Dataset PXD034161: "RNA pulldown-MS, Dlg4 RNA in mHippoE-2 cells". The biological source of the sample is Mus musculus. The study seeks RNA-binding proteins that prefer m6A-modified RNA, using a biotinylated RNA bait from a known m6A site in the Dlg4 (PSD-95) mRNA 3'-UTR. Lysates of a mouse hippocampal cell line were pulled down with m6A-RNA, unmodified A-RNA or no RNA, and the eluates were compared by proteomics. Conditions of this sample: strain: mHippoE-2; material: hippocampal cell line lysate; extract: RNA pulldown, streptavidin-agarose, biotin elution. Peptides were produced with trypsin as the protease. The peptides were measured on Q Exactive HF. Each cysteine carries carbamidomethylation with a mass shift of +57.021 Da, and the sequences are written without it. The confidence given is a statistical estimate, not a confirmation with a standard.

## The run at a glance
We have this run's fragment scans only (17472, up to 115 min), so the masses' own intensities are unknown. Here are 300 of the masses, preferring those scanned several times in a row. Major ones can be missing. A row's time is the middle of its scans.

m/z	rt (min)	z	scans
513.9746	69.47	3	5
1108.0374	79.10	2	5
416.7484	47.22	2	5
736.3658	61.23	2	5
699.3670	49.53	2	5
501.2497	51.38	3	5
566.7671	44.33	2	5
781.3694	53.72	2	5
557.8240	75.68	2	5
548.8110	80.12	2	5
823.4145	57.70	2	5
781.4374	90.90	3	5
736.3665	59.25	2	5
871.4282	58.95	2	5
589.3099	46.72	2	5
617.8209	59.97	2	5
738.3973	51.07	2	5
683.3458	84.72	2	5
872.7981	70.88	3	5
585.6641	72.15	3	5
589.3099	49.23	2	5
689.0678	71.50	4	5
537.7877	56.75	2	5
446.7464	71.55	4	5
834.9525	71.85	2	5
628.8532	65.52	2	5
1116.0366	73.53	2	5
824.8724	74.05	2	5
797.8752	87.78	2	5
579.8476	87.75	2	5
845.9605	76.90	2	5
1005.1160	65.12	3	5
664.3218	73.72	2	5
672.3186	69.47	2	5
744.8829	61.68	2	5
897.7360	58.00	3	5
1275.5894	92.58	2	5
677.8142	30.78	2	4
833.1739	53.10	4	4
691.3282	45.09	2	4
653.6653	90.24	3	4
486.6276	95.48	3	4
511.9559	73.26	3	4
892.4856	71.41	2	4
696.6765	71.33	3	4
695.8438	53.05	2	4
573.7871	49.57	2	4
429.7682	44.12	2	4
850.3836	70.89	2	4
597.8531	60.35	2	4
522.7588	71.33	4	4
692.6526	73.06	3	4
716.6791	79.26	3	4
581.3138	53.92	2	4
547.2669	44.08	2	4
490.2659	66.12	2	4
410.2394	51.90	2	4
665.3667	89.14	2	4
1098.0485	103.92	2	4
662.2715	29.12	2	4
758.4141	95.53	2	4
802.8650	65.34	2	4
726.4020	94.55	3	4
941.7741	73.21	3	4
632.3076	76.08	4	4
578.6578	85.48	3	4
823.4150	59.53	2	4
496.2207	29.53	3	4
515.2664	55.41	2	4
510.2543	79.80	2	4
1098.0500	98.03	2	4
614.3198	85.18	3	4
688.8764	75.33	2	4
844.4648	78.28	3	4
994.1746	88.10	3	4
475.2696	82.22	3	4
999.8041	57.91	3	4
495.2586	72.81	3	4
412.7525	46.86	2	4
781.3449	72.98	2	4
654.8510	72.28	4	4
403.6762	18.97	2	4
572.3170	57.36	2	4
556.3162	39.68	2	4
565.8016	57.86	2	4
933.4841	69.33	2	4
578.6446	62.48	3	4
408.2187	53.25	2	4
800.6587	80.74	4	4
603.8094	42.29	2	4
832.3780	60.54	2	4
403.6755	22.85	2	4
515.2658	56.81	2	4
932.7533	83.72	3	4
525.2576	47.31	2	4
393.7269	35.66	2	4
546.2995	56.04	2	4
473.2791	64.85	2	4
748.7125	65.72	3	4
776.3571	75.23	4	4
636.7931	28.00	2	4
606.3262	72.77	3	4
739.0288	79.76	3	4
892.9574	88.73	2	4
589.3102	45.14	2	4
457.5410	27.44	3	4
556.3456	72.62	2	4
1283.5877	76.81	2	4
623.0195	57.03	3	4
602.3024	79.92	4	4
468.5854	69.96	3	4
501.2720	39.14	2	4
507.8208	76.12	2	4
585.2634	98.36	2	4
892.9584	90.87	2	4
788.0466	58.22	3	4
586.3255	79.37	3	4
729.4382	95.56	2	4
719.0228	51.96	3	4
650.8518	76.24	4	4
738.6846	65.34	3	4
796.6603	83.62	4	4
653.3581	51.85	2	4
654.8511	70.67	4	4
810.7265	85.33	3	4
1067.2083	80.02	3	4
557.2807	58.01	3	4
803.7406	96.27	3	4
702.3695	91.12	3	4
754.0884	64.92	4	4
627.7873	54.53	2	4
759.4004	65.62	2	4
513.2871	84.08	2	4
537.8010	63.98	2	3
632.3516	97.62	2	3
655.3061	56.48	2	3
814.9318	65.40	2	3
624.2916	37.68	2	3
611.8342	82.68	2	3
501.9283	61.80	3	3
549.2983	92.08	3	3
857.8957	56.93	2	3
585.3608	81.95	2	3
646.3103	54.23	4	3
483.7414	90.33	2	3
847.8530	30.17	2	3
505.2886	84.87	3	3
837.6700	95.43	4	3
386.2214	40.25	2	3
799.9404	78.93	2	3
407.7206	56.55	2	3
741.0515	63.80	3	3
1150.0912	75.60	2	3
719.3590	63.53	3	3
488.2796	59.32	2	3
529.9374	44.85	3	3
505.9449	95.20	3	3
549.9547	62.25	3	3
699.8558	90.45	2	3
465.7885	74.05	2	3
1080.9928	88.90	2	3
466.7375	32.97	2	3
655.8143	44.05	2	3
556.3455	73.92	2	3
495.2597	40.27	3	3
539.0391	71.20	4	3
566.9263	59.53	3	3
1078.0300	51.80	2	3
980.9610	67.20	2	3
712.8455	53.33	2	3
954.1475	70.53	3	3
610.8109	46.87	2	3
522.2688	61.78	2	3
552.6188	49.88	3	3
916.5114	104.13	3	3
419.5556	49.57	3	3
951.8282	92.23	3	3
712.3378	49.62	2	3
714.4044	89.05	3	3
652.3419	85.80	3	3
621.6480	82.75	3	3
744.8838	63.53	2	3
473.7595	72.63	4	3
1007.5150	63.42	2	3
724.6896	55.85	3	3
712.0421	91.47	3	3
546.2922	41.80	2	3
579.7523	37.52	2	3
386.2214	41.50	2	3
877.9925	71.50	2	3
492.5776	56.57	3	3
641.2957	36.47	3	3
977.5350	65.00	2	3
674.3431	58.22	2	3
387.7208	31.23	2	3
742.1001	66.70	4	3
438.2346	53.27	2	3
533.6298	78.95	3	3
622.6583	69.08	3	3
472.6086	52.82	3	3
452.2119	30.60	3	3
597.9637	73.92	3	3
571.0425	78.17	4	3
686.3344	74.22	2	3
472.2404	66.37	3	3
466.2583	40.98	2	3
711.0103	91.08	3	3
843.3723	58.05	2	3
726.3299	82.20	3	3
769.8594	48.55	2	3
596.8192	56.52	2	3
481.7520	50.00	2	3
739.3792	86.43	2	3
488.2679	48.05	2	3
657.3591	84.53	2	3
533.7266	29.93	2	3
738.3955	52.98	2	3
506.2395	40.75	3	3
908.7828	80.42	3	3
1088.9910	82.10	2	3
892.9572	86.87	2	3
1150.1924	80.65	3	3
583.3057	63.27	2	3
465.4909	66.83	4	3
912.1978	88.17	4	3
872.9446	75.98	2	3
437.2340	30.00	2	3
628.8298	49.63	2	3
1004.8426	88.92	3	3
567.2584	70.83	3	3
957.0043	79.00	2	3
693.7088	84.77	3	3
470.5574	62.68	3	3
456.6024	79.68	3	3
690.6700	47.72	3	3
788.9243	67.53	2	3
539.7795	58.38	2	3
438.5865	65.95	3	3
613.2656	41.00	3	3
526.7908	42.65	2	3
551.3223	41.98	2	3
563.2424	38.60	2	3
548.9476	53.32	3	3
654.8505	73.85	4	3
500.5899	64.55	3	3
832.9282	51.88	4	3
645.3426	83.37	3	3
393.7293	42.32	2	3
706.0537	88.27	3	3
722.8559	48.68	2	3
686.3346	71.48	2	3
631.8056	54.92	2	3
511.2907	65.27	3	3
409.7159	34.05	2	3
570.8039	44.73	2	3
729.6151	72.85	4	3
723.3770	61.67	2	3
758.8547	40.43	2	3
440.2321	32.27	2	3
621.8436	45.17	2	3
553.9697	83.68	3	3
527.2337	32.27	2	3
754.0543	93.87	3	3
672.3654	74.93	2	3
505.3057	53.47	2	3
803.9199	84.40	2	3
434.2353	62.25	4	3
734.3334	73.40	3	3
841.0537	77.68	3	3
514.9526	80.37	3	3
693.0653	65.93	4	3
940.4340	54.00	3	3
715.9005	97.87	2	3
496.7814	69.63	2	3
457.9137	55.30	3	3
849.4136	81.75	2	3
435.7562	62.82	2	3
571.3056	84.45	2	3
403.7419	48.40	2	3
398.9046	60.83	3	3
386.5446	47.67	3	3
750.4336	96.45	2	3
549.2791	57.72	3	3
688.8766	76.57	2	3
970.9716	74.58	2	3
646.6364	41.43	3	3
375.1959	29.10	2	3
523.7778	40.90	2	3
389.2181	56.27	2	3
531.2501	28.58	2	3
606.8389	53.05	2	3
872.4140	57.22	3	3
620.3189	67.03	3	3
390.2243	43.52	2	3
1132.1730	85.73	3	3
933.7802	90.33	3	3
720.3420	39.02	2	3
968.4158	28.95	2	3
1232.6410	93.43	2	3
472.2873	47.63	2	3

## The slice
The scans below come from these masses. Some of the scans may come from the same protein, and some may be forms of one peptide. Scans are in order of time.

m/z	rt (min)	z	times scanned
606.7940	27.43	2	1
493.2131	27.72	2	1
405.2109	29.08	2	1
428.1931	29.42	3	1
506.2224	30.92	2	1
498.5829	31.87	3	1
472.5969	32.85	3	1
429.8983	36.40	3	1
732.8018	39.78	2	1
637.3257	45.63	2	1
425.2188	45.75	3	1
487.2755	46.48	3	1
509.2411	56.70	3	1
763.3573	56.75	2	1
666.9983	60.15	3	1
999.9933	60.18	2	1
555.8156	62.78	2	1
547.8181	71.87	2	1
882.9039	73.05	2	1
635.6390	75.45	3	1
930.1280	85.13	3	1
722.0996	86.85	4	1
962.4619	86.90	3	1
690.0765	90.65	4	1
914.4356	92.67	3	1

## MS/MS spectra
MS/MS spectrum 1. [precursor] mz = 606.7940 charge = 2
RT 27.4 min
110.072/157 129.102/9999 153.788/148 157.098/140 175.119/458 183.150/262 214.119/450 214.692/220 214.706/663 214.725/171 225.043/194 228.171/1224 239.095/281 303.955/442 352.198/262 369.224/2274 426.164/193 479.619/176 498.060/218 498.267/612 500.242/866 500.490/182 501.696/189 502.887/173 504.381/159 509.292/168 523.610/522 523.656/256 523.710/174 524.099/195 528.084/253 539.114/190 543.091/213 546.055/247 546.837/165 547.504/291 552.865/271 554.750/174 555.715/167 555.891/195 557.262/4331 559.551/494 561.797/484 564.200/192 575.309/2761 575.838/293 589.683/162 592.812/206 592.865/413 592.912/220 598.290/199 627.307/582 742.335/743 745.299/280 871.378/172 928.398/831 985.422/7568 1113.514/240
Call: VKGGEDEEPPR, confident, 99%
From: Pseudouridylate synthase 1 homolog (Pus1, Q9WU56)
Annotation:
- 175.119: y(1)+
- 228.171: b(2)+
- 352.198: y(3)-NH3+
- 369.224: y(3)+
- 498.267: y(4)+
- 557.262: y(10)++
- 627.307: y(5)+
- 742.335: y(6)+
- 871.378: y(7)+
- 928.398: y(8)+
- 985.422: y(9)+
- 1113.514: y(10)+

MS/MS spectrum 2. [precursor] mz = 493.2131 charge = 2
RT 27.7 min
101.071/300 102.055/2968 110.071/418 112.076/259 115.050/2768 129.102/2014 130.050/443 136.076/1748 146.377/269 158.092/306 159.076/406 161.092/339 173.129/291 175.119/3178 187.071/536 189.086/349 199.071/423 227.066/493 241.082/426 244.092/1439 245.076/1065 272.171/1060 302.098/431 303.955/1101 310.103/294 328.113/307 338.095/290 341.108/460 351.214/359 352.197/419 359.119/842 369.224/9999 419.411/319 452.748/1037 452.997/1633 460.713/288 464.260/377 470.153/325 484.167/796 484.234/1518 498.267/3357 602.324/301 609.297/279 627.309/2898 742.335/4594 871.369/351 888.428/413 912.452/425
Against scan 1, this peptide measures about 227.16 Da lighter. Shared peaks include that scan's y(1)+, y(3)+, y(4)+, y(5)+ and y(6)+.
Call: GGEDEEPPR, confident, 99%
From: Pseudouridylate synthase 1 homolog (Pus1, Q9WU56)
Annotation:
- 102.055: immonium E
- 115.050: b(2)+
- 158.092: y(1)-NH3+
- 159.076: int. GE-CO
- 175.119: y(1)+
- 187.071: int. GE
- 227.066: int. ED-H2O
- 244.092: b(3)+
- 245.076: int. ED
- 272.171: y(2)+
- 302.098: int. GED
- 341.108: b(4)-H2O+
- 351.214: y(3)-H2O+
- 352.197: y(3)-NH3+
- 359.119: b(4)+
- 369.224: y(3)+
- 470.153: b(5)-H2O+
- 498.267: y(4)+
- 609.297: y(5)-H2O+
- 627.309: y(5)+
- 742.335: y(6)+

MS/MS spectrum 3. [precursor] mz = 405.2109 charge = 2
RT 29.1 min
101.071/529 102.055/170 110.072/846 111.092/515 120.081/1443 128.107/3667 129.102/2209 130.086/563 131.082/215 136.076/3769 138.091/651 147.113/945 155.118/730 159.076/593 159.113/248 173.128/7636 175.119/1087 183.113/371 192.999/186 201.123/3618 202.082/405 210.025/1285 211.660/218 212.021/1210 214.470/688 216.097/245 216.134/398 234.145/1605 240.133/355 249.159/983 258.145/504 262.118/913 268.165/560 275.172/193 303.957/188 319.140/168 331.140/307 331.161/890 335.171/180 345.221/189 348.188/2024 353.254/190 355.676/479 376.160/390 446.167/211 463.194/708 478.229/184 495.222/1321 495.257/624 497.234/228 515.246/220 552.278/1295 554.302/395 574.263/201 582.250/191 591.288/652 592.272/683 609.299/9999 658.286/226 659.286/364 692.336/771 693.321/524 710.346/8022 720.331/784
Call: VTGGFNSK, confident, 99%
From: Pseudouridylate synthase 1 homolog (Pus1, Q9WU56)
Annotation:
- 120.081: immonium F
- 129.102: y(1)-H2O+
- 130.086: y(1)-NH3+
- 131.082: int. TG-CO
- 147.113: y(1)+
- 159.076: int. TG
- 173.128: a(2)+
- 183.113: b(2)-H2O+
- 201.123: b(2)+
- 202.082: int. NS
- 216.097: int. TGG
- 216.134: y(2)-H2O+
- 234.145: y(2)+
- 240.133: b(3)-H2O+
- 258.145: b(3)+
- 262.118: int. FN
- 319.140: int. GFN
- 331.161: y(3)-NH3+
- 348.188: y(3)+
- 355.676: y(7)++
- 376.160: int. GGFN
- 478.229: y(4)-NH3+
- 495.257: y(4)+
- 552.278: y(5)+
- 591.288: y(6)-H2O+
- 592.272: y(6)-NH3+
- 609.299: y(6)+
- 692.336: y(7)-H2O+
- 693.321: y(7)-NH3+
- 710.346: y(7)+

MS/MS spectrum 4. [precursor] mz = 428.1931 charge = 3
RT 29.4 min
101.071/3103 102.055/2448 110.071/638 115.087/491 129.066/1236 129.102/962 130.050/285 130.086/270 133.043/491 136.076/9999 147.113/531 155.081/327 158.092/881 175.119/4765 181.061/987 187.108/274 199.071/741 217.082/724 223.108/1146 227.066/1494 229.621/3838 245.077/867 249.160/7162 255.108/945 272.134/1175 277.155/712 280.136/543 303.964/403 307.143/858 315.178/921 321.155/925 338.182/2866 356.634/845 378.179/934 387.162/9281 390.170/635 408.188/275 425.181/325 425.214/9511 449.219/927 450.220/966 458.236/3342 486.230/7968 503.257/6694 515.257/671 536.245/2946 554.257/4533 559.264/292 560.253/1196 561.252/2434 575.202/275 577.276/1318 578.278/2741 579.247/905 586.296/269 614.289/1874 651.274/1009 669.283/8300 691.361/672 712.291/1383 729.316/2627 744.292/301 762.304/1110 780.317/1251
Call: DRDVQDESYR, confident, 99%
From: Pseudouridylate synthase 1 homolog (Pus1, Q9WU56)
Annotation:
- 101.071: immonium Q
- 102.055: immonium E
- 136.076: immonium Y
- 158.092: y(1)-NH3+
- 175.119: y(1)+
- 199.071: int. ES-H2O
- 217.082: int. ES
- 227.066: int. DE-H2O
- 245.077: int. DE
- 255.108: b(2)-NH3+
- 272.134: b(2)+
- 321.155: y(2)-NH3+
- 338.182: y(2)+
- 387.162: b(3)+
- 390.170: y(6)-H2O++
- 408.188: y(3)-NH3+
- 425.214: y(3)+
- 458.236: a(4)+
- 486.230: b(4)+
- 536.245: y(4)-H2O+
- 554.257: y(4)+
- 586.296: a(5)+
- 614.289: b(5)+
- 651.274: y(5)-H2O+
- 669.283: y(5)+
- 712.291: b(6)-NH3+
- 729.316: b(6)+
- 780.317: y(6)-NH3+

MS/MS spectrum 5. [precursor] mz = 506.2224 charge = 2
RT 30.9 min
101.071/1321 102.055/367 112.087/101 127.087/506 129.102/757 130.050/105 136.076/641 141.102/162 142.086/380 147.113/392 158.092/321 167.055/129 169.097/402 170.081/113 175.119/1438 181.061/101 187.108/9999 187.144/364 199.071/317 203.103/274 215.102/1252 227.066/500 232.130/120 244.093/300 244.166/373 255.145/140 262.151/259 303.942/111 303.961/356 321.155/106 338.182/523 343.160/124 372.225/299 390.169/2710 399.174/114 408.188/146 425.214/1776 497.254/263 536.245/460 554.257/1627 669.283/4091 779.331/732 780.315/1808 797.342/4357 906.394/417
Compared with scan 4, this peptide measures about 271.13 Da lighter. Recurring here: scan 4's y(1)+, y(2)+, y(3)+, y(4)+ and y(5)+. Moved by the same mass: scan 4's b(4)+ to 215.102 (b(2)+ here), b(5)+ to 343.160 (b(3)+ here).
Call: DVQDESYR, confident, 99%
From: Pseudouridylate synthase 1 homolog (Pus1, Q9WU56)
Annotation:
- 101.071: immonium Q
- 102.055: immonium E
- 112.087: immonium R-NH3
- 136.076: immonium Y
- 158.092: y(1)-NH3+
- 175.119: y(1)+
- 187.108: a(2)+
- 215.102: b(2)+
- 244.093: int. QD
- 321.155: y(2)-NH3+
- 338.182: y(2)+
- 343.160: b(3)+
- 390.169: y(6)-H2O++
- 399.174: y(6)++
- 408.188: y(3)-NH3+
- 425.214: y(3)+
- 536.245: y(4)-H2O+
- 554.257: y(4)+
- 669.283: y(5)+
- 779.331: y(6)-H2O+
- 780.315: y(6)-NH3+
- 797.342: y(6)+

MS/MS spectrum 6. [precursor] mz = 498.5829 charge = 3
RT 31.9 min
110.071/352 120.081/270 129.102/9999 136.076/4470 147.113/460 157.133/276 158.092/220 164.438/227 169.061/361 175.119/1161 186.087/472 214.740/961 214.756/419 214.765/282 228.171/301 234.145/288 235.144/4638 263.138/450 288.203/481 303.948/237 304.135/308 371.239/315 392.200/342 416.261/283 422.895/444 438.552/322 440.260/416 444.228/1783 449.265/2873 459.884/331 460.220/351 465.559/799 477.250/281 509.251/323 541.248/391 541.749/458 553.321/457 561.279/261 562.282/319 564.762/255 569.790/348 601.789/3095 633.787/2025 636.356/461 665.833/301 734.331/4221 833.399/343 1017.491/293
Call: VKGQSFM(ox)M(ox)HQIR, probable, 90%
From: Pseudouridylate synthase 1 homolog (Pus1, Q9WU56)
Annotation:
- 110.071: immonium H
- 120.081: immonium F
- 158.092: y(1)-NH3+
- 175.119: y(1)+
- 228.171: b(2)+
- 288.203: y(2)+
- 416.261: y(3)+
- 465.559: y(11)+++
- 477.250: parent-CH4SO+++
- 509.251: y(8)-CH4SO++
- 541.248: y(8)++
- 541.749: y(8)++ 13C
- 553.321: y(4)+
- 601.789: y(10)-CH4SO++
- 633.787: y(10)++
- 636.356: y(5)-CH4SO+
- 1017.491: y(8)-CH4SO+

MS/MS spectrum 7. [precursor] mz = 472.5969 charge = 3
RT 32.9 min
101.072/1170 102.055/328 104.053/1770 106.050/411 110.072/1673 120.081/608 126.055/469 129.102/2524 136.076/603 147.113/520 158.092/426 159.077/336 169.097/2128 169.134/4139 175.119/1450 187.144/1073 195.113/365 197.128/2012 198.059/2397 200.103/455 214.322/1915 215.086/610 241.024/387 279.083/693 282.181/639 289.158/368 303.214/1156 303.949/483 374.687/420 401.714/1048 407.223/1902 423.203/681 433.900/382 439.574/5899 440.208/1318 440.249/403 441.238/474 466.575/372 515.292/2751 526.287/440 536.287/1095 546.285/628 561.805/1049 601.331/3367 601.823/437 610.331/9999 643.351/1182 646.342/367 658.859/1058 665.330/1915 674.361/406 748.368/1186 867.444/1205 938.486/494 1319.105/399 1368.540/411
Call: VPPALASHQPDRK, confident, 99%
From: Pseudouridylate synthase 1 homolog (Pus1, Q9WU56)
Annotation:
- 101.072: immonium Q
- 110.072: immonium H
- 129.102: y(1)-H2O+
- 147.113: y(1)+
- 159.077: int. AS
- 169.097: int. PA
- 169.134: a(2)+
- 195.113: int. PP
- 197.128: b(2)+
- 282.181: int. PAL
- 303.214: y(2)+
- 407.223: y(11)+++
- 439.574: y(12)+++
- 440.249: int. PALAS
- 515.292: y(4)+
- 526.287: y(9)++
- 561.805: y(10)++
- 601.331: y(11)-H2O++
- 601.823: y(11)-NH3++
- 610.331: y(11)++
- 643.351: y(5)+
- 658.859: y(12)++
- 867.444: y(7)+
- 938.486: y(8)+

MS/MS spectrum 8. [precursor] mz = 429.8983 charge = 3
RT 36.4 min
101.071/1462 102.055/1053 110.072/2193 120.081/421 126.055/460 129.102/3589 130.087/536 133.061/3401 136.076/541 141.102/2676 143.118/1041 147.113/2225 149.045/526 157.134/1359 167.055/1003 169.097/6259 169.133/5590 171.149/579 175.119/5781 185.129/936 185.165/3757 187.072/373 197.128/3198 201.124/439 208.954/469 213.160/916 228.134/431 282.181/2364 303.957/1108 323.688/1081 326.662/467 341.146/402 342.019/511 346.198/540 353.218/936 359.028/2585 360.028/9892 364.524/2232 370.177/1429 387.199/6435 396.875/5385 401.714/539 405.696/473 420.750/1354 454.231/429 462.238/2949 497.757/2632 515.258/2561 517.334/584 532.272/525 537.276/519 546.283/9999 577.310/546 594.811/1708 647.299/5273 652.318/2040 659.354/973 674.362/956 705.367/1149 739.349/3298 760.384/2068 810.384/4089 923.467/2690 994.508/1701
Compared with scan 7, this peptide measures about 128.10 Da lighter. The peaks in common include scan 7's b(2)+. Shifted by that mass: scan 7's y(2)+ to 175.119 (y(1)+ here), y(4)+ to 387.199 (y(3)+ here), y(5)+ to 515.258 (y(4)+ here), y(7)+ to 739.349 (y(6)+ here), y(8)+ to 810.384 (y(7)+ here).
Call: VPPALASHQPDR, confident, 99%
From: Pseudouridylate synthase 1 homolog (Pus1, Q9WU56)
Annotation:
- 101.071: immonium Q
- 110.072: immonium H
- 141.102: int. PA-CO
- 157.134: int. AL-CO
- 169.097: int. PA
- 169.133: a(2)+
- 175.119: y(1)+
- 185.129: int. AL
- 197.128: b(2)+
- 282.181: int. PAL
- 326.662: y(5)++
- 341.146: int. QPD
- 353.218: int. PALA
- 364.524: y(10)+++
- 370.177: y(6)++
- 387.199: y(3)+
- 396.875: y(11)+++
- 405.696: y(7)++
- 462.238: y(8)++
- 497.757: y(9)++
- 515.258: y(4)+
- 537.276: y(10)-H2O++
- 546.283: y(10)++
- 577.310: int. PALASH
- 594.811: y(11)++
- 652.318: y(5)+
- 739.349: y(6)+
- 810.384: y(7)+
- 923.467: y(8)+
- 994.508: y(9)+

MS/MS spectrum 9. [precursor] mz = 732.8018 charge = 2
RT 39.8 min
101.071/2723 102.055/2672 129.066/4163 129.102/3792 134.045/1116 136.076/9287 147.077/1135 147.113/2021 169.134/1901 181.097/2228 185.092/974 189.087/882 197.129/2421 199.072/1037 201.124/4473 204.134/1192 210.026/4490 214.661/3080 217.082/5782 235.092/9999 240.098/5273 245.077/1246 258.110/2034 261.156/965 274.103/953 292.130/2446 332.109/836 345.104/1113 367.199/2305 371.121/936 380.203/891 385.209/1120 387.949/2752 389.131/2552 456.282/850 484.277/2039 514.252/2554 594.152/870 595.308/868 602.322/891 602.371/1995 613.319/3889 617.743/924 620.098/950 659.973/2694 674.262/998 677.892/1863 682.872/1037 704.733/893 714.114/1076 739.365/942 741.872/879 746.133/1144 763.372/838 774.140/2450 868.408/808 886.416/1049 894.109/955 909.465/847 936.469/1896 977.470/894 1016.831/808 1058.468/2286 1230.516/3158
Call: VPSSLEGSEGDGDTD, confident, 99%
From: Pseudouridylate synthase 1 homolog (Pus1, Q9WU56)
Annotation:
- 102.055: immonium E
- 134.045: y(1)+
- 169.134: a(2)+
- 197.129: b(2)+
- 217.082: y(2)-H2O+
- 235.092: y(2)+
- 274.103: int. EGS
- 332.109: y(3)-H2O+
- 345.104: int. GDGD
- 385.209: int. PSSL
- 389.131: y(4)-H2O+
- 456.282: a(5)+
- 484.277: b(5)+
- 514.252: int. PSSLE
- 595.308: b(6)-H2O+
- 613.319: b(6)+
- 739.365: b(8)-H2O+
- 868.408: b(9)-H2O+
- 886.416: b(9)+
- 1058.468: b(11)+
- 1230.516: b(13)+

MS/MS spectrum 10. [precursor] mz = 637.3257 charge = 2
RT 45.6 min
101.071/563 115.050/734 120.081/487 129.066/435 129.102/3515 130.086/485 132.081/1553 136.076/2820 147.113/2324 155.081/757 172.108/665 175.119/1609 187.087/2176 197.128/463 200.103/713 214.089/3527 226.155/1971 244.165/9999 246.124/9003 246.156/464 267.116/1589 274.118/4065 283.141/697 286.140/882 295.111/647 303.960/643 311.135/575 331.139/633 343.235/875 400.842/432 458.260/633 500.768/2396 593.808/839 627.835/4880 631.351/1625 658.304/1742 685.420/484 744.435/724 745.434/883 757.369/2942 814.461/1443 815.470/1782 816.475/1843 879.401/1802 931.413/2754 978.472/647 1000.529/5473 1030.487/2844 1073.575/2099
Call: SWGEEKVDVPK, confident, 99%
From: Pseudouridylate synthase 1 homolog (Pus1, Q9WU56)
Annotation:
- 129.102: y(1)-H2O+
- 130.086: y(1)-NH3+
- 147.113: y(1)+
- 197.128: int. VP
- 226.155: y(2)-H2O+
- 244.165: y(2)+
- 246.124: a(2)+
- 274.118: b(2)+
- 331.139: b(3)+
- 343.235: y(3)+
- 458.260: y(4)+
- 500.768: y(9)++
- 593.808: y(10)++
- 685.420: y(6)+
- 814.461: y(7)+
- 931.413: b(8)+
- 1000.529: y(9)+
- 1030.487: b(9)+

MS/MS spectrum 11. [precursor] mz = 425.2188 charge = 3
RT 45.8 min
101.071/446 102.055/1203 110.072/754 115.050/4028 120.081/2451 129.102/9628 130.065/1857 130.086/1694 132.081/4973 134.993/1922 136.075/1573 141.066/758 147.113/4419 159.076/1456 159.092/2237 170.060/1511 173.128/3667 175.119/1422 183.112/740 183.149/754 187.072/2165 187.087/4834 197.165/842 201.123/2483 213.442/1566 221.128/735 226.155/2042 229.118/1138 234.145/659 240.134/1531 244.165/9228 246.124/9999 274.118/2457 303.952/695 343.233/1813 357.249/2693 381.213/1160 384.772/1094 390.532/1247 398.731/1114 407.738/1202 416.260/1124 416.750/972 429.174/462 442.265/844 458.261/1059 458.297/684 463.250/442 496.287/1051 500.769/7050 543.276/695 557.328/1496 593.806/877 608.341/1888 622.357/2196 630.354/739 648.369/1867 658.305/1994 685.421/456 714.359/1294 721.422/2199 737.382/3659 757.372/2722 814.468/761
Same neutral mass as scan 10, at another charge and at about the same time. The peaks in common include that scan's y(1)+, y(2)+, y(3)+, y(4)+, y(6)+, y(7)+, y(9)++ and y(10)++.
Call: SWGEEKVDVPK, confident, 99%
From: Pseudouridylate synthase 1 homolog (Pus1, Q9WU56)
Annotation:
- 102.055: immonium E
- 129.102: y(1)-H2O+
- 130.086: y(1)-NH3+
- 147.113: y(1)+
- 159.092: immonium W
- 226.155: y(2)-H2O+
- 244.165: y(2)+
- 246.124: a(2)+
- 274.118: b(2)+
- 343.233: y(3)+
- 398.731: y(7)-H2O++
- 407.738: y(7)++
- 442.265: int. KVDV
- 458.261: y(4)+
- 463.250: y(8)-H2O++
- 500.769: y(9)++
- 557.328: y(5)+
- 593.806: y(10)++
- 685.421: y(6)+
- 814.468: y(7)+

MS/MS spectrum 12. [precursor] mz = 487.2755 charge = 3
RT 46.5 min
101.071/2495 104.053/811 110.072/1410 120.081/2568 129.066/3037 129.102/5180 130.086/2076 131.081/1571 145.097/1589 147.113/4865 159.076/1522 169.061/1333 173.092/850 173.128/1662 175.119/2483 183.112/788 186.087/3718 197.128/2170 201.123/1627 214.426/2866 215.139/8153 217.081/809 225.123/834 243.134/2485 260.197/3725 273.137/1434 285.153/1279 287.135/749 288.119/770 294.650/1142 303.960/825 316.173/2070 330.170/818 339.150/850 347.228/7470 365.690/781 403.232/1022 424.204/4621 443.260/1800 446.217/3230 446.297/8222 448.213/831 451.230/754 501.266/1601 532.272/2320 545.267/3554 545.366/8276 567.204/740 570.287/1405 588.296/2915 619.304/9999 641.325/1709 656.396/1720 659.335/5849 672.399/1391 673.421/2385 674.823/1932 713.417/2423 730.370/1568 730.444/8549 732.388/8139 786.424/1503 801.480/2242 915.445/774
Call: TDKGVSAAGQVVSLK, confident, 99%
From: Pseudouridylate synthase 1 homolog (Pus1, Q9WU56)
Annotation:
- 101.071: immonium Q
- 129.066: int. AG
- 129.102: y(1)-H2O+
- 130.086: y(1)-NH3+
- 131.081: int. SA-CO
- 147.113: y(1)+
- 159.076: int. SA
- 173.092: b(3)++
- 173.128: int. SL-CO
- 183.112: int. SL-H2O
- 186.087: int. GQ
- 201.123: int. SL
- 215.139: y(4)-NH3++
- 217.081: b(2)+
- 260.197: y(2)+
- 285.153: int. GQV
- 287.135: int. SAAG
- 294.650: b(6)++
- 330.170: b(7)++
- 347.228: y(3)+
- 365.690: b(8)++
- 446.297: y(4)+
- 501.266: b(5)+
- 545.366: y(5)+
- 570.287: b(6)-H2O+
- 588.296: b(6)+
- 641.325: b(7)-H2O+
- 656.396: y(6)-NH3+
- 659.335: b(7)+
- 673.421: y(6)+
- 713.417: y(7)-NH3+
- 730.370: b(8)+
- 730.444: y(7)+
- 801.480: y(8)+
- 915.445: b(10)+

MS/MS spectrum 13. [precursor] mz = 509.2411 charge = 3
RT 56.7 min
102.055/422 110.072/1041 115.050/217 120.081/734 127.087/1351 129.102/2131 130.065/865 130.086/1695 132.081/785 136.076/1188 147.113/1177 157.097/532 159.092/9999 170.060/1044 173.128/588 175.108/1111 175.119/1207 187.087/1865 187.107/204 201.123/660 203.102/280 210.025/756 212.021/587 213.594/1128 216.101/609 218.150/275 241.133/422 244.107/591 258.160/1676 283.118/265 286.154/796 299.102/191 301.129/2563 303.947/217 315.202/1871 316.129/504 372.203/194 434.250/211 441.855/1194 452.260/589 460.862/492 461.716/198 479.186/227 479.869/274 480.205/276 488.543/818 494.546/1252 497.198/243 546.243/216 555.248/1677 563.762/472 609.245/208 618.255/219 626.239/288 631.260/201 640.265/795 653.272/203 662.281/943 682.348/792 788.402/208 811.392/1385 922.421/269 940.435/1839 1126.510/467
Call: GGWVWEETEHPAK, confident, 99%
From: Pseudouridylate synthase 1 homolog (Pus1, Q9WU56)
Annotation:
- 102.055: immonium E
- 110.072: immonium H
- 115.050: b(2)+
- 129.102: y(1)-H2O+
- 130.086: y(1)-NH3+
- 147.113: y(1)+
- 159.092: immonium W
- 201.123: y(2)-NH3+
- 218.150: y(2)+
- 244.107: int. GW
- 258.160: int. WV-CO
- 283.118: b(3)-H2O+
- 286.154: int. WV
- 301.129: b(3)+
- 315.202: y(3)+
- 316.129: int. WE
- 434.250: y(4)-H2O+
- 452.260: y(4)+
- 461.716: y(8)-H2O++
- 497.198: int. ETEH
- 555.248: y(9)-NH3++
- 563.762: y(9)++
- 682.348: y(6)+
- 811.392: y(7)+
- 922.421: y(8)-H2O+
- 940.435: y(8)+
- 1126.510: y(9)+

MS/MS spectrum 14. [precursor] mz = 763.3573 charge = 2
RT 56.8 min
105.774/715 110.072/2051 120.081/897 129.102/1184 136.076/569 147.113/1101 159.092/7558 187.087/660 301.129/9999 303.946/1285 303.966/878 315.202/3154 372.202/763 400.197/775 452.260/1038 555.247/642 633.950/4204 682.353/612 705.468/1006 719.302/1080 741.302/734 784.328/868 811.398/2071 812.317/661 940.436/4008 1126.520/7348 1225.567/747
The same neutral mass as scan 13, at another charge and at about the same time. The peaks in common include that scan's b(3)+, y(1)+, y(3)+, y(4)+, y(6)+, y(7)+, y(8)+ and y(9)+.
Call: GGWVWEETEHPAK, confident, 99%
From: Pseudouridylate synthase 1 homolog (Pus1, Q9WU56)
Annotation:
- 110.072: immonium H
- 129.102: y(1)-H2O+
- 147.113: y(1)+
- 159.092: immonium W
- 301.129: b(3)+
- 315.202: y(3)+
- 372.202: a(4)+
- 400.197: b(4)+
- 452.260: y(4)+
- 555.247: y(9)-NH3++
- 682.353: y(6)+
- 811.398: y(7)+
- 940.436: y(8)+
- 1126.520: y(9)+

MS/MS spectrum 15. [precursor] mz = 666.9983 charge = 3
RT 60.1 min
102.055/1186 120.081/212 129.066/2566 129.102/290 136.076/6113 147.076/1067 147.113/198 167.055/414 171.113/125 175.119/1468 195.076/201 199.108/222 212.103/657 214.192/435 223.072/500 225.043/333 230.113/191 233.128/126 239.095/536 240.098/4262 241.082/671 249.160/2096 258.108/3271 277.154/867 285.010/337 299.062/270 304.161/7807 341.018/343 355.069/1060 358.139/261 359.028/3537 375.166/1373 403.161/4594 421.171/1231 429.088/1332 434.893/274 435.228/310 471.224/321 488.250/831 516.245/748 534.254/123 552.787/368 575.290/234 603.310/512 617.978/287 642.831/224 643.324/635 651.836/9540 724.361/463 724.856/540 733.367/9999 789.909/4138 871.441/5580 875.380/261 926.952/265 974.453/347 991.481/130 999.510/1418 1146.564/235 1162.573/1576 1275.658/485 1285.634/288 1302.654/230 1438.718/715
Call: EQYIYPTIVSTERDER, confident, 99%
From: Pseudouridylate synthase 1 homolog (Pus1, Q9WU56)
Annotation:
- 102.055: a(1)+
- 136.076: immonium Y
- 171.113: int. PT-CO
- 175.119: y(1)+
- 199.108: int. PT
- 230.113: a(2)+
- 240.098: b(2)-H2O+
- 241.082: b(2)-NH3+
- 249.160: int. YI-CO
- 258.108: b(2)+
- 277.154: int. YI
- 304.161: y(2)+
- 403.161: b(3)-H2O+
- 421.171: b(3)+
- 516.245: b(4)-H2O+
- 534.254: b(4)+
- 552.787: y(9)++
- 575.290: y(4)+
- 603.310: y(10)++
- 642.831: y(11)-H2O++
- 643.324: y(11)-NH3++
- 651.836: y(11)++
- 724.361: y(12)-H2O++
- 724.856: y(12)-NH3++
- 733.367: y(12)++
- 789.909: y(13)++
- 871.441: y(14)++
- 875.380: y(7)-NH3+
- 926.952: y(15)-NH3++
- 974.453: y(8)-NH3+
- 991.481: y(8)+
- 1285.634: y(11)-NH3+
- 1302.654: y(11)+

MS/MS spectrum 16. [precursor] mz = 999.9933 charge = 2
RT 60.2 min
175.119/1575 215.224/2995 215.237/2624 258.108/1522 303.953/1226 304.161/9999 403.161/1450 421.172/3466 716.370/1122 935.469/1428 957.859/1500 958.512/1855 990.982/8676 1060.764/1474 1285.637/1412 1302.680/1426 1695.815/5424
Same neutral mass as scan 15, at another charge and at about the same time. Shared peaks include scan 15's b(2)+, b(3)+, y(1)+ and y(2)+.
Call: EQYIYPTIVSTERDER, probable, 90%
From: Pseudouridylate synthase 1 homolog (Pus1, Q9WU56)
Annotation:
- 175.119: y(1)+
- 258.108: b(2)+
- 304.161: y(2)+
- 403.161: b(3)-H2O+
- 421.172: b(3)+
- 935.469: y(15)++
- 990.982: parent-H2O++
- 1285.637: y(11)-NH3+
- 1695.815: b(14)+

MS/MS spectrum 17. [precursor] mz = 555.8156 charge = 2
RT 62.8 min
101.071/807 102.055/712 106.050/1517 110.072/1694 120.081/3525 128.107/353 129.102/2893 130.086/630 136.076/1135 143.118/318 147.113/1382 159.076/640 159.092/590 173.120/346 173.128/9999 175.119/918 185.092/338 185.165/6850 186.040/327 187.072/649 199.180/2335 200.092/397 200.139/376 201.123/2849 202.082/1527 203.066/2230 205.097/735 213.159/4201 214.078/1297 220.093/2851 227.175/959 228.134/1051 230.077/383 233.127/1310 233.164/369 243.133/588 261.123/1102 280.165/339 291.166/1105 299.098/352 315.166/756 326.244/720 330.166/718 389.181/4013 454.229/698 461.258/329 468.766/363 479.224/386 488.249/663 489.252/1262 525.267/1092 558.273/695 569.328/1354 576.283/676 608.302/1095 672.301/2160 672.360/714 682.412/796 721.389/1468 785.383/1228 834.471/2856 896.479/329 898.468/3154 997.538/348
Call: IVLLM(ox)AYSGK, confident, 99%
From: Pseudouridylate synthase 1 homolog (Pus1, Q9WU56)
Annotation:
- 129.102: y(1)-H2O+
- 130.086: y(1)-NH3+
- 136.076: immonium Y
- 147.113: y(1)+
- 185.165: a(2)+
- 213.159: b(2)+
- 291.166: y(3)+
- 326.244: b(3)+
- 454.229: y(4)+
- 525.267: y(5)+
- 608.302: y(6)-CH4SO+
- 672.301: y(6)+
- 721.389: y(7)-CH4SO+
- 785.383: y(7)+
- 834.471: y(8)-CH4SO+
- 898.468: y(8)+
- 997.538: y(9)+

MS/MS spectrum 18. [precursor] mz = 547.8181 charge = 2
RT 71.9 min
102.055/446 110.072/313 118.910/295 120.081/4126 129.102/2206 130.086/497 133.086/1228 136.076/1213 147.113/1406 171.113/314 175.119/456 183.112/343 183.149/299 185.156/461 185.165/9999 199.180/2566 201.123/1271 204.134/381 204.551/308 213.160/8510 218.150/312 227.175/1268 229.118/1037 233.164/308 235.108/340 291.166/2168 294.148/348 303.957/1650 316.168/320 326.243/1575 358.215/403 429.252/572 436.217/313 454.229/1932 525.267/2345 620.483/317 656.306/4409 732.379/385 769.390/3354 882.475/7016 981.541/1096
Relative to scan 17, the neutral mass is about 16.00 Da lighter. Shared peaks include scan 17's b(2)+, b(3)+, y(1)+, y(3)+, y(4)+ and y(5)+. Moved by the same mass: that scan's y(6)+ to 656.306, y(7)+ to 769.390, y(8)+ to 882.475, y(9)+ to 981.541.
Call: IVLLMAYSGK, confident, 99%
From: Pseudouridylate synthase 1 homolog (Pus1, Q9WU56)
Annotation:
- 129.102: y(1)-H2O+
- 130.086: y(1)-NH3+
- 136.076: immonium Y
- 147.113: y(1)+
- 185.165: a(2)+
- 199.180: int. LL-CO
- 204.134: y(2)+
- 213.160: b(2)+
- 227.175: int. LL
- 235.108: int. AY
- 291.166: y(3)+
- 316.168: int. LMA
- 326.243: b(3)+
- 358.215: int. LLM
- 429.252: int. LLMA
- 436.217: y(4)-H2O+
- 454.229: y(4)+
- 525.267: y(5)+
- 656.306: y(6)+
- 769.390: y(7)+
- 882.475: y(8)+
- 981.541: y(9)+

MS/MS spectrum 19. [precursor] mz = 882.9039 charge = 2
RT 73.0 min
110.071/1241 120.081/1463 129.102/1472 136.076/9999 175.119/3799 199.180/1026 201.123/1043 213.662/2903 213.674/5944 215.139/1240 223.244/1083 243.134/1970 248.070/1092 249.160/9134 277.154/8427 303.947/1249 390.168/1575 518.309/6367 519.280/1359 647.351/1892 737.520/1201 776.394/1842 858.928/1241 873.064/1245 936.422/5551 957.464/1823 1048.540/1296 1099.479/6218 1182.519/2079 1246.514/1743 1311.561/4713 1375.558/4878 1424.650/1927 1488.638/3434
Call: YILEM(ox)YCEEPFVR, confident, 99%
From: Pseudouridylate synthase 1 homolog (Pus1, Q9WU56)
Annotation:
- 120.081: immonium F
- 136.076: immonium Y
- 175.119: y(1)+
- 215.139: int. LE-CO
- 243.134: int. LE
- 249.160: a(2)+
- 277.154: b(2)+
- 390.168: int. LEM(ox)
- 518.309: y(4)+
- 519.280: b(4)+
- 647.351: y(5)+
- 776.394: y(6)+
- 936.422: y(7)+
- 1099.479: y(8)+
- 1182.519: y(9)-CH4SO+
- 1246.514: y(9)+
- 1311.561: y(10)-CH4SO+
- 1375.558: y(10)+
- 1424.650: y(11)-CH4SO+
- 1488.638: y(11)+

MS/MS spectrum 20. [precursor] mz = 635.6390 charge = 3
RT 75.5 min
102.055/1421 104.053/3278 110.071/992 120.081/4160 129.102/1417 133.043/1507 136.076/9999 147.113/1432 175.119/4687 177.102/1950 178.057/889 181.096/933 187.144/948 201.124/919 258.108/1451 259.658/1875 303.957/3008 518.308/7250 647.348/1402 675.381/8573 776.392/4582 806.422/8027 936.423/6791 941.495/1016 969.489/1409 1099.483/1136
Compared with scan 19, this peptide measures about 140.10 Da heavier. Recurring here: scan 19's y(1)+, y(4)+, y(5)+, y(6)+, y(7)+ and y(8)+.
Call: RYILEMYCEEPFVR, confident, 99%
From: Pseudouridylate synthase 1 homolog (Pus1, Q9WU56)
Annotation:
- 102.055: immonium E
- 104.053: immonium M
- 120.081: immonium F
- 133.043: immonium C(cam)
- 136.076: immonium Y
- 175.119: y(1)+
- 259.658: y(4)++
- 518.308: y(4)+
- 647.348: y(5)+
- 675.381: b(5)+
- 776.392: y(6)+
- 806.422: b(6)+
- 936.423: y(7)+
- 941.495: a(7)+
- 969.489: b(7)+
- 1099.483: y(8)+

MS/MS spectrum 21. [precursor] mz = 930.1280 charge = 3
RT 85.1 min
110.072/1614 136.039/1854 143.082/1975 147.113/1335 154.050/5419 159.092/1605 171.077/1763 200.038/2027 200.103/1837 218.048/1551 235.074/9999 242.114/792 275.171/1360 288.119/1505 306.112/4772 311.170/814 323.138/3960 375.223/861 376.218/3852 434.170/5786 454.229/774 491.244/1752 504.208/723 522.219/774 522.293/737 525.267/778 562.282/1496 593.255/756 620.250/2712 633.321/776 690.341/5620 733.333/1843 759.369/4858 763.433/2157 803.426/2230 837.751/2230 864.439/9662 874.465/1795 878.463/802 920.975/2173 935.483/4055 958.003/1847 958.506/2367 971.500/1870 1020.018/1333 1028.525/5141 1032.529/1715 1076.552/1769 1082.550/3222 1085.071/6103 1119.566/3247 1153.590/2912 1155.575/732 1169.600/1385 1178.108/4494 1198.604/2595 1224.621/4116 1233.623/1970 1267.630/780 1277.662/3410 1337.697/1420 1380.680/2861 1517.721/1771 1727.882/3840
Call: SM(ox)AQWLNTLPIHNFSGTALGAADTGAK, confident, 99%
From: Pseudouridylate synthase 1 homolog (Pus1, Q9WU56)
Annotation:
- 110.072: immonium H
- 143.082: int. AA
- 147.113: y(1)+
- 159.092: immonium W
- 171.077: b(2)-CH4SO+
- 200.103: int. AQ
- 235.074: b(2)+
- 242.114: b(3)-CH4SO+
- 275.171: y(3)+
- 288.119: int. ADT
- 306.112: b(3)+
- 376.218: y(4)+
- 434.170: b(4)+
- 491.244: y(5)+
- 562.282: y(6)+
- 620.250: b(5)+
- 633.321: y(7)+
- 690.341: y(8)+
- 733.333: b(6)+
- 759.369: y(16)++
- 803.426: y(9)+
- 864.439: y(18)++
- 874.465: y(10)+
- 920.975: y(19)++
- 971.500: y(20)++
- 1020.018: y(21)-NH3++
- 1028.525: y(21)++
- 1032.529: y(12)+
- 1076.552: y(22)-NH3++
- 1085.071: y(22)++
- 1119.566: y(13)+
- 1169.600: y(23)-NH3++
- 1178.108: y(23)++
- 1233.623: y(24)-NH3++
- 1277.662: y(25)++
- 1380.680: y(15)+
- 1517.721: y(16)+
- 1727.882: y(18)+

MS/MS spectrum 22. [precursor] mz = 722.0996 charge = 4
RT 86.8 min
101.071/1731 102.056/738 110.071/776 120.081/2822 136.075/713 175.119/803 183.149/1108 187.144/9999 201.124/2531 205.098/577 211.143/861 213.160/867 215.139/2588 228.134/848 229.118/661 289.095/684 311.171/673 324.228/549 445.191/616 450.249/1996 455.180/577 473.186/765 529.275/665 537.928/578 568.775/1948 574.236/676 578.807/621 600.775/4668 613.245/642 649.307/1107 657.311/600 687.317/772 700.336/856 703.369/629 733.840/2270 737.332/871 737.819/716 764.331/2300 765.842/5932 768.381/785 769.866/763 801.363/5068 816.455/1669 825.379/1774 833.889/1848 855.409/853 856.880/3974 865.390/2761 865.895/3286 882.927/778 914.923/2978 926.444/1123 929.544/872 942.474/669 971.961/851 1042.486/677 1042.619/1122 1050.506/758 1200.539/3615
Call: TIEDDLVSALVQAGCIPENHGTDM(ox)RK, probable, 90%
From: Pseudouridylate synthase 1 homolog (Pus1, Q9WU56)
Annotation:
- 101.071: immonium Q
- 102.056: immonium E
- 110.071: immonium H
- 183.149: int. IP-CO
- 187.144: a(2)+
- 201.124: int. DL-CO
- 211.143: int. IP
- 213.160: int. LV
- 215.139: b(2)+
- 228.134: int. VQ
- 229.118: int. DL
- 289.095: int. AGC
- 450.249: y(3)+
- 473.186: int. IEDD
- 568.775: y(10)-CH4SO++
- 574.236: b(5)+
- 600.775: y(10)++
- 657.311: y(11)++
- 687.317: b(6)+
- 733.840: y(13)-CH4SO++
- 737.332: y(12)++
- 765.842: y(13)++
- 768.381: b(7)-H2O+
- 801.363: y(14)++
- 855.409: b(8)-H2O+
- 856.880: y(15)-NH3++
- 865.390: y(15)++
- 865.895: y(15)++ 13C
- 882.927: y(16)-CH4SO++
- 914.923: y(16)++
- 926.444: b(9)-H2O+
- 1050.506: y(19)++
- 1200.539: y(10)+

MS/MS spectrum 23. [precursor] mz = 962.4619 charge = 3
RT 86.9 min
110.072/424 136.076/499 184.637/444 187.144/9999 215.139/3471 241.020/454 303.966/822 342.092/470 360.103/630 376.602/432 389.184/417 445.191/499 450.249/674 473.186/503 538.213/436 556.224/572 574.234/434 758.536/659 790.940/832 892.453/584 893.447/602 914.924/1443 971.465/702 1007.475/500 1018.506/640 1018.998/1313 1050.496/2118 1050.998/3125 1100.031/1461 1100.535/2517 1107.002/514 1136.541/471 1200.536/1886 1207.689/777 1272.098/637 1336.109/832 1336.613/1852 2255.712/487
The same neutral mass as scan 22, in a different charge state and at about the same time. Shared peaks include that scan's b(2)+, b(5)+, y(3)+, y(10)+, y(16)++ and y(19)++.
Call: TIEDDLVSALVQAGCIPENHGTDM(ox)RK, probable, 90%
From: Pseudouridylate synthase 1 homolog (Pus1, Q9WU56)
Annotation:
- 110.072: immonium H
- 187.144: a(2)+
- 215.139: b(2)+
- 342.092: int. EDD-H2O
- 360.103: int. EDD
- 450.249: y(3)+
- 473.186: int. IEDD
- 556.224: b(5)-H2O+
- 574.234: b(5)+
- 914.924: y(16)++
- 971.465: y(17)++
- 1018.506: y(19)-CH4SO++
- 1050.496: y(19)++
- 1050.998: y(19)++ 13C
- 1100.031: y(20)++
- 1100.535: y(20)++ 13C
- 1136.541: y(10)-CH4SO+
- 1200.536: y(10)+

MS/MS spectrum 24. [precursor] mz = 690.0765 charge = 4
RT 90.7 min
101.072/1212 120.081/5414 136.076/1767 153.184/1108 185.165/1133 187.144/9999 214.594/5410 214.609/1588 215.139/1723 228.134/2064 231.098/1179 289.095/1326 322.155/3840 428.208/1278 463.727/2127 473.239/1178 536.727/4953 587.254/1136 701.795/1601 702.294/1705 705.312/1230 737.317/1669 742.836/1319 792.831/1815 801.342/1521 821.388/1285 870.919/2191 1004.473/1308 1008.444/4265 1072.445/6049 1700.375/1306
Against scan 23, the neutral mass is about 128.09 Da lighter. Shared peaks include scan 23's b(2)+. Shifted by that mass: that scan's y(3)+ to 322.155 (y(2)+ here), y(10)+ to 1072.445 (y(9)+ here).
Call: TIEDDLVSALVQAGCIPENHGTDM(ox)R, probable, 90%
From: Pseudouridylate synthase 1 homolog (Pus1, Q9WU56)
Annotation:
- 101.072: immonium Q
- 187.144: a(2)+
- 215.139: b(2)+
- 228.134: int. VQ
- 289.095: int. AGC
- 322.155: y(2)+
- 536.727: y(9)++
- 701.795: y(12)++
- 702.294: y(12)++ 13C
- 705.312: y(13)-CH4SO++
- 737.317: y(13)++
- 792.831: y(14)-NH3++
- 801.342: y(14)++
- 1008.444: y(9)-CH4SO+
- 1072.445: y(9)+

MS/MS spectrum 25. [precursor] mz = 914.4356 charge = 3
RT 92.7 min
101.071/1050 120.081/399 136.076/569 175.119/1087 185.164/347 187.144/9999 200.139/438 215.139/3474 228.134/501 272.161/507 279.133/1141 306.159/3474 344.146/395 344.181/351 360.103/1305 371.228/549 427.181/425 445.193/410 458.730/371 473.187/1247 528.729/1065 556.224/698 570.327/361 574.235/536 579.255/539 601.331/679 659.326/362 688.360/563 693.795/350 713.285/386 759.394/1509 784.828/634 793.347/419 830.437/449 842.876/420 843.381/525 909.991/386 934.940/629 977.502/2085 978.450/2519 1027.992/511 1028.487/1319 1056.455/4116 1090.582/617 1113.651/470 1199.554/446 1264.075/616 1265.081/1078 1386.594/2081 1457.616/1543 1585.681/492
Relative to scan 24, the neutral mass is about 15.99 Da lighter. Shared peaks include scan 24's b(2)+. Shifted by that mass, divided by the ion's charge: that scan's y(2)+ to 306.159, y(9)+ to 1056.455, y(9)++ to 528.729, y(12)++ to 693.795, y(14)++ to 793.347.
Call: TIEDDLVSALVQAGCIPENHGTDMR, confident, 99%
From: Pseudouridylate synthase 1 homolog (Pus1, Q9WU56)
Annotation:
- 101.071: immonium Q
- 175.119: y(1)+
- 187.144: a(2)+
- 200.139: int. VQ-CO
- 215.139: b(2)+
- 228.134: int. VQ
- 272.161: int. SAL
- 306.159: y(2)+
- 344.146: int. DDL
- 344.181: b(3)+
- 360.103: int. EDD
- 371.228: int. LVSA
- 473.187: int. IEDD
- 528.729: y(9)++
- 556.224: b(5)-H2O+
- 574.235: b(5)+
- 579.255: y(5)+
- 693.795: y(12)++
- 784.828: y(14)-NH3++
- 793.347: y(14)++
- 842.876: y(15)++
- 843.381: y(15)++ 13C
- 934.940: y(17)++
- 978.450: y(18)++
- 1027.992: y(19)++
- 1056.455: y(9)+
- 1199.554: y(22)++
- 1264.075: y(23)++
- 1386.594: y(12)+
- 1457.616: y(13)+
- 1585.681: y(14)+

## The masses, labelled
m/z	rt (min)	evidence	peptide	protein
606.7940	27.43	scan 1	VKGGEDEEPPR	Pus1
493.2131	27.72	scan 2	GGEDEEPPR	Pus1
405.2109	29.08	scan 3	VTGGFNSK	Pus1
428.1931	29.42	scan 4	DRDVQDESYR	Pus1
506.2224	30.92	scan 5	DVQDESYR	Pus1
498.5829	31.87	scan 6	VKGQSFM(ox)M(ox)HQIR	Pus1
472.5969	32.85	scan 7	VPPALASHQPDRK	Pus1
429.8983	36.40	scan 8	VPPALASHQPDR	Pus1
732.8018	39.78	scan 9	VPSSLEGSEGDGDTD	Pus1
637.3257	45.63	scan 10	SWGEEKVDVPK	Pus1
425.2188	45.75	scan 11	SWGEEKVDVPK	Pus1
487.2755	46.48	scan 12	TDKGVSAAGQVVSLK	Pus1
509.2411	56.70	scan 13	GGWVWEETEHPAK	Pus1
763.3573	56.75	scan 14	GGWVWEETEHPAK	Pus1
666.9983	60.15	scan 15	EQYIYPTIVSTERDER	Pus1
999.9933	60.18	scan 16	EQYIYPTIVSTERDER	Pus1
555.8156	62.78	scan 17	IVLLM(ox)AYSGK	Pus1
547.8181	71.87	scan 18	IVLLMAYSGK	Pus1
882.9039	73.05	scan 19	YILEM(ox)YCEEPFVR	Pus1
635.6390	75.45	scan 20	RYILEMYCEEPFVR	Pus1
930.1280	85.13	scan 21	SM(ox)AQWLNTLPIHNFSGTALGAADTGAK	Pus1
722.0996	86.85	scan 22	TIEDDLVSALVQAGCIPENHGTDM(ox)RK	Pus1
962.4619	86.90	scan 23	TIEDDLVSALVQAGCIPENHGTDM(ox)RK	Pus1
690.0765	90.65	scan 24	TIEDDLVSALVQAGCIPENHGTDM(ox)R	Pus1
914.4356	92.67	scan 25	TIEDDLVSALVQAGCIPENHGTDMR	Pus1

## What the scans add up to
- Scans 1, 2, 3, 4, 5, 6, 7, 8, 9, 10, 11, 12, 13, 14, 15, 16, 17, 18, 19, 20, 21, 22, 23, 24 and 25: 19 peptides of Pseudouridylate synthase 1 homolog (Pus1, Q9WU56). These scans cover residues 36-48, 51-63, 65-75, 82-91, 107-132, 141-155, 182-189, 210-219, 257-270, 280-291, 313-323 and 366-423 of its 423 residues.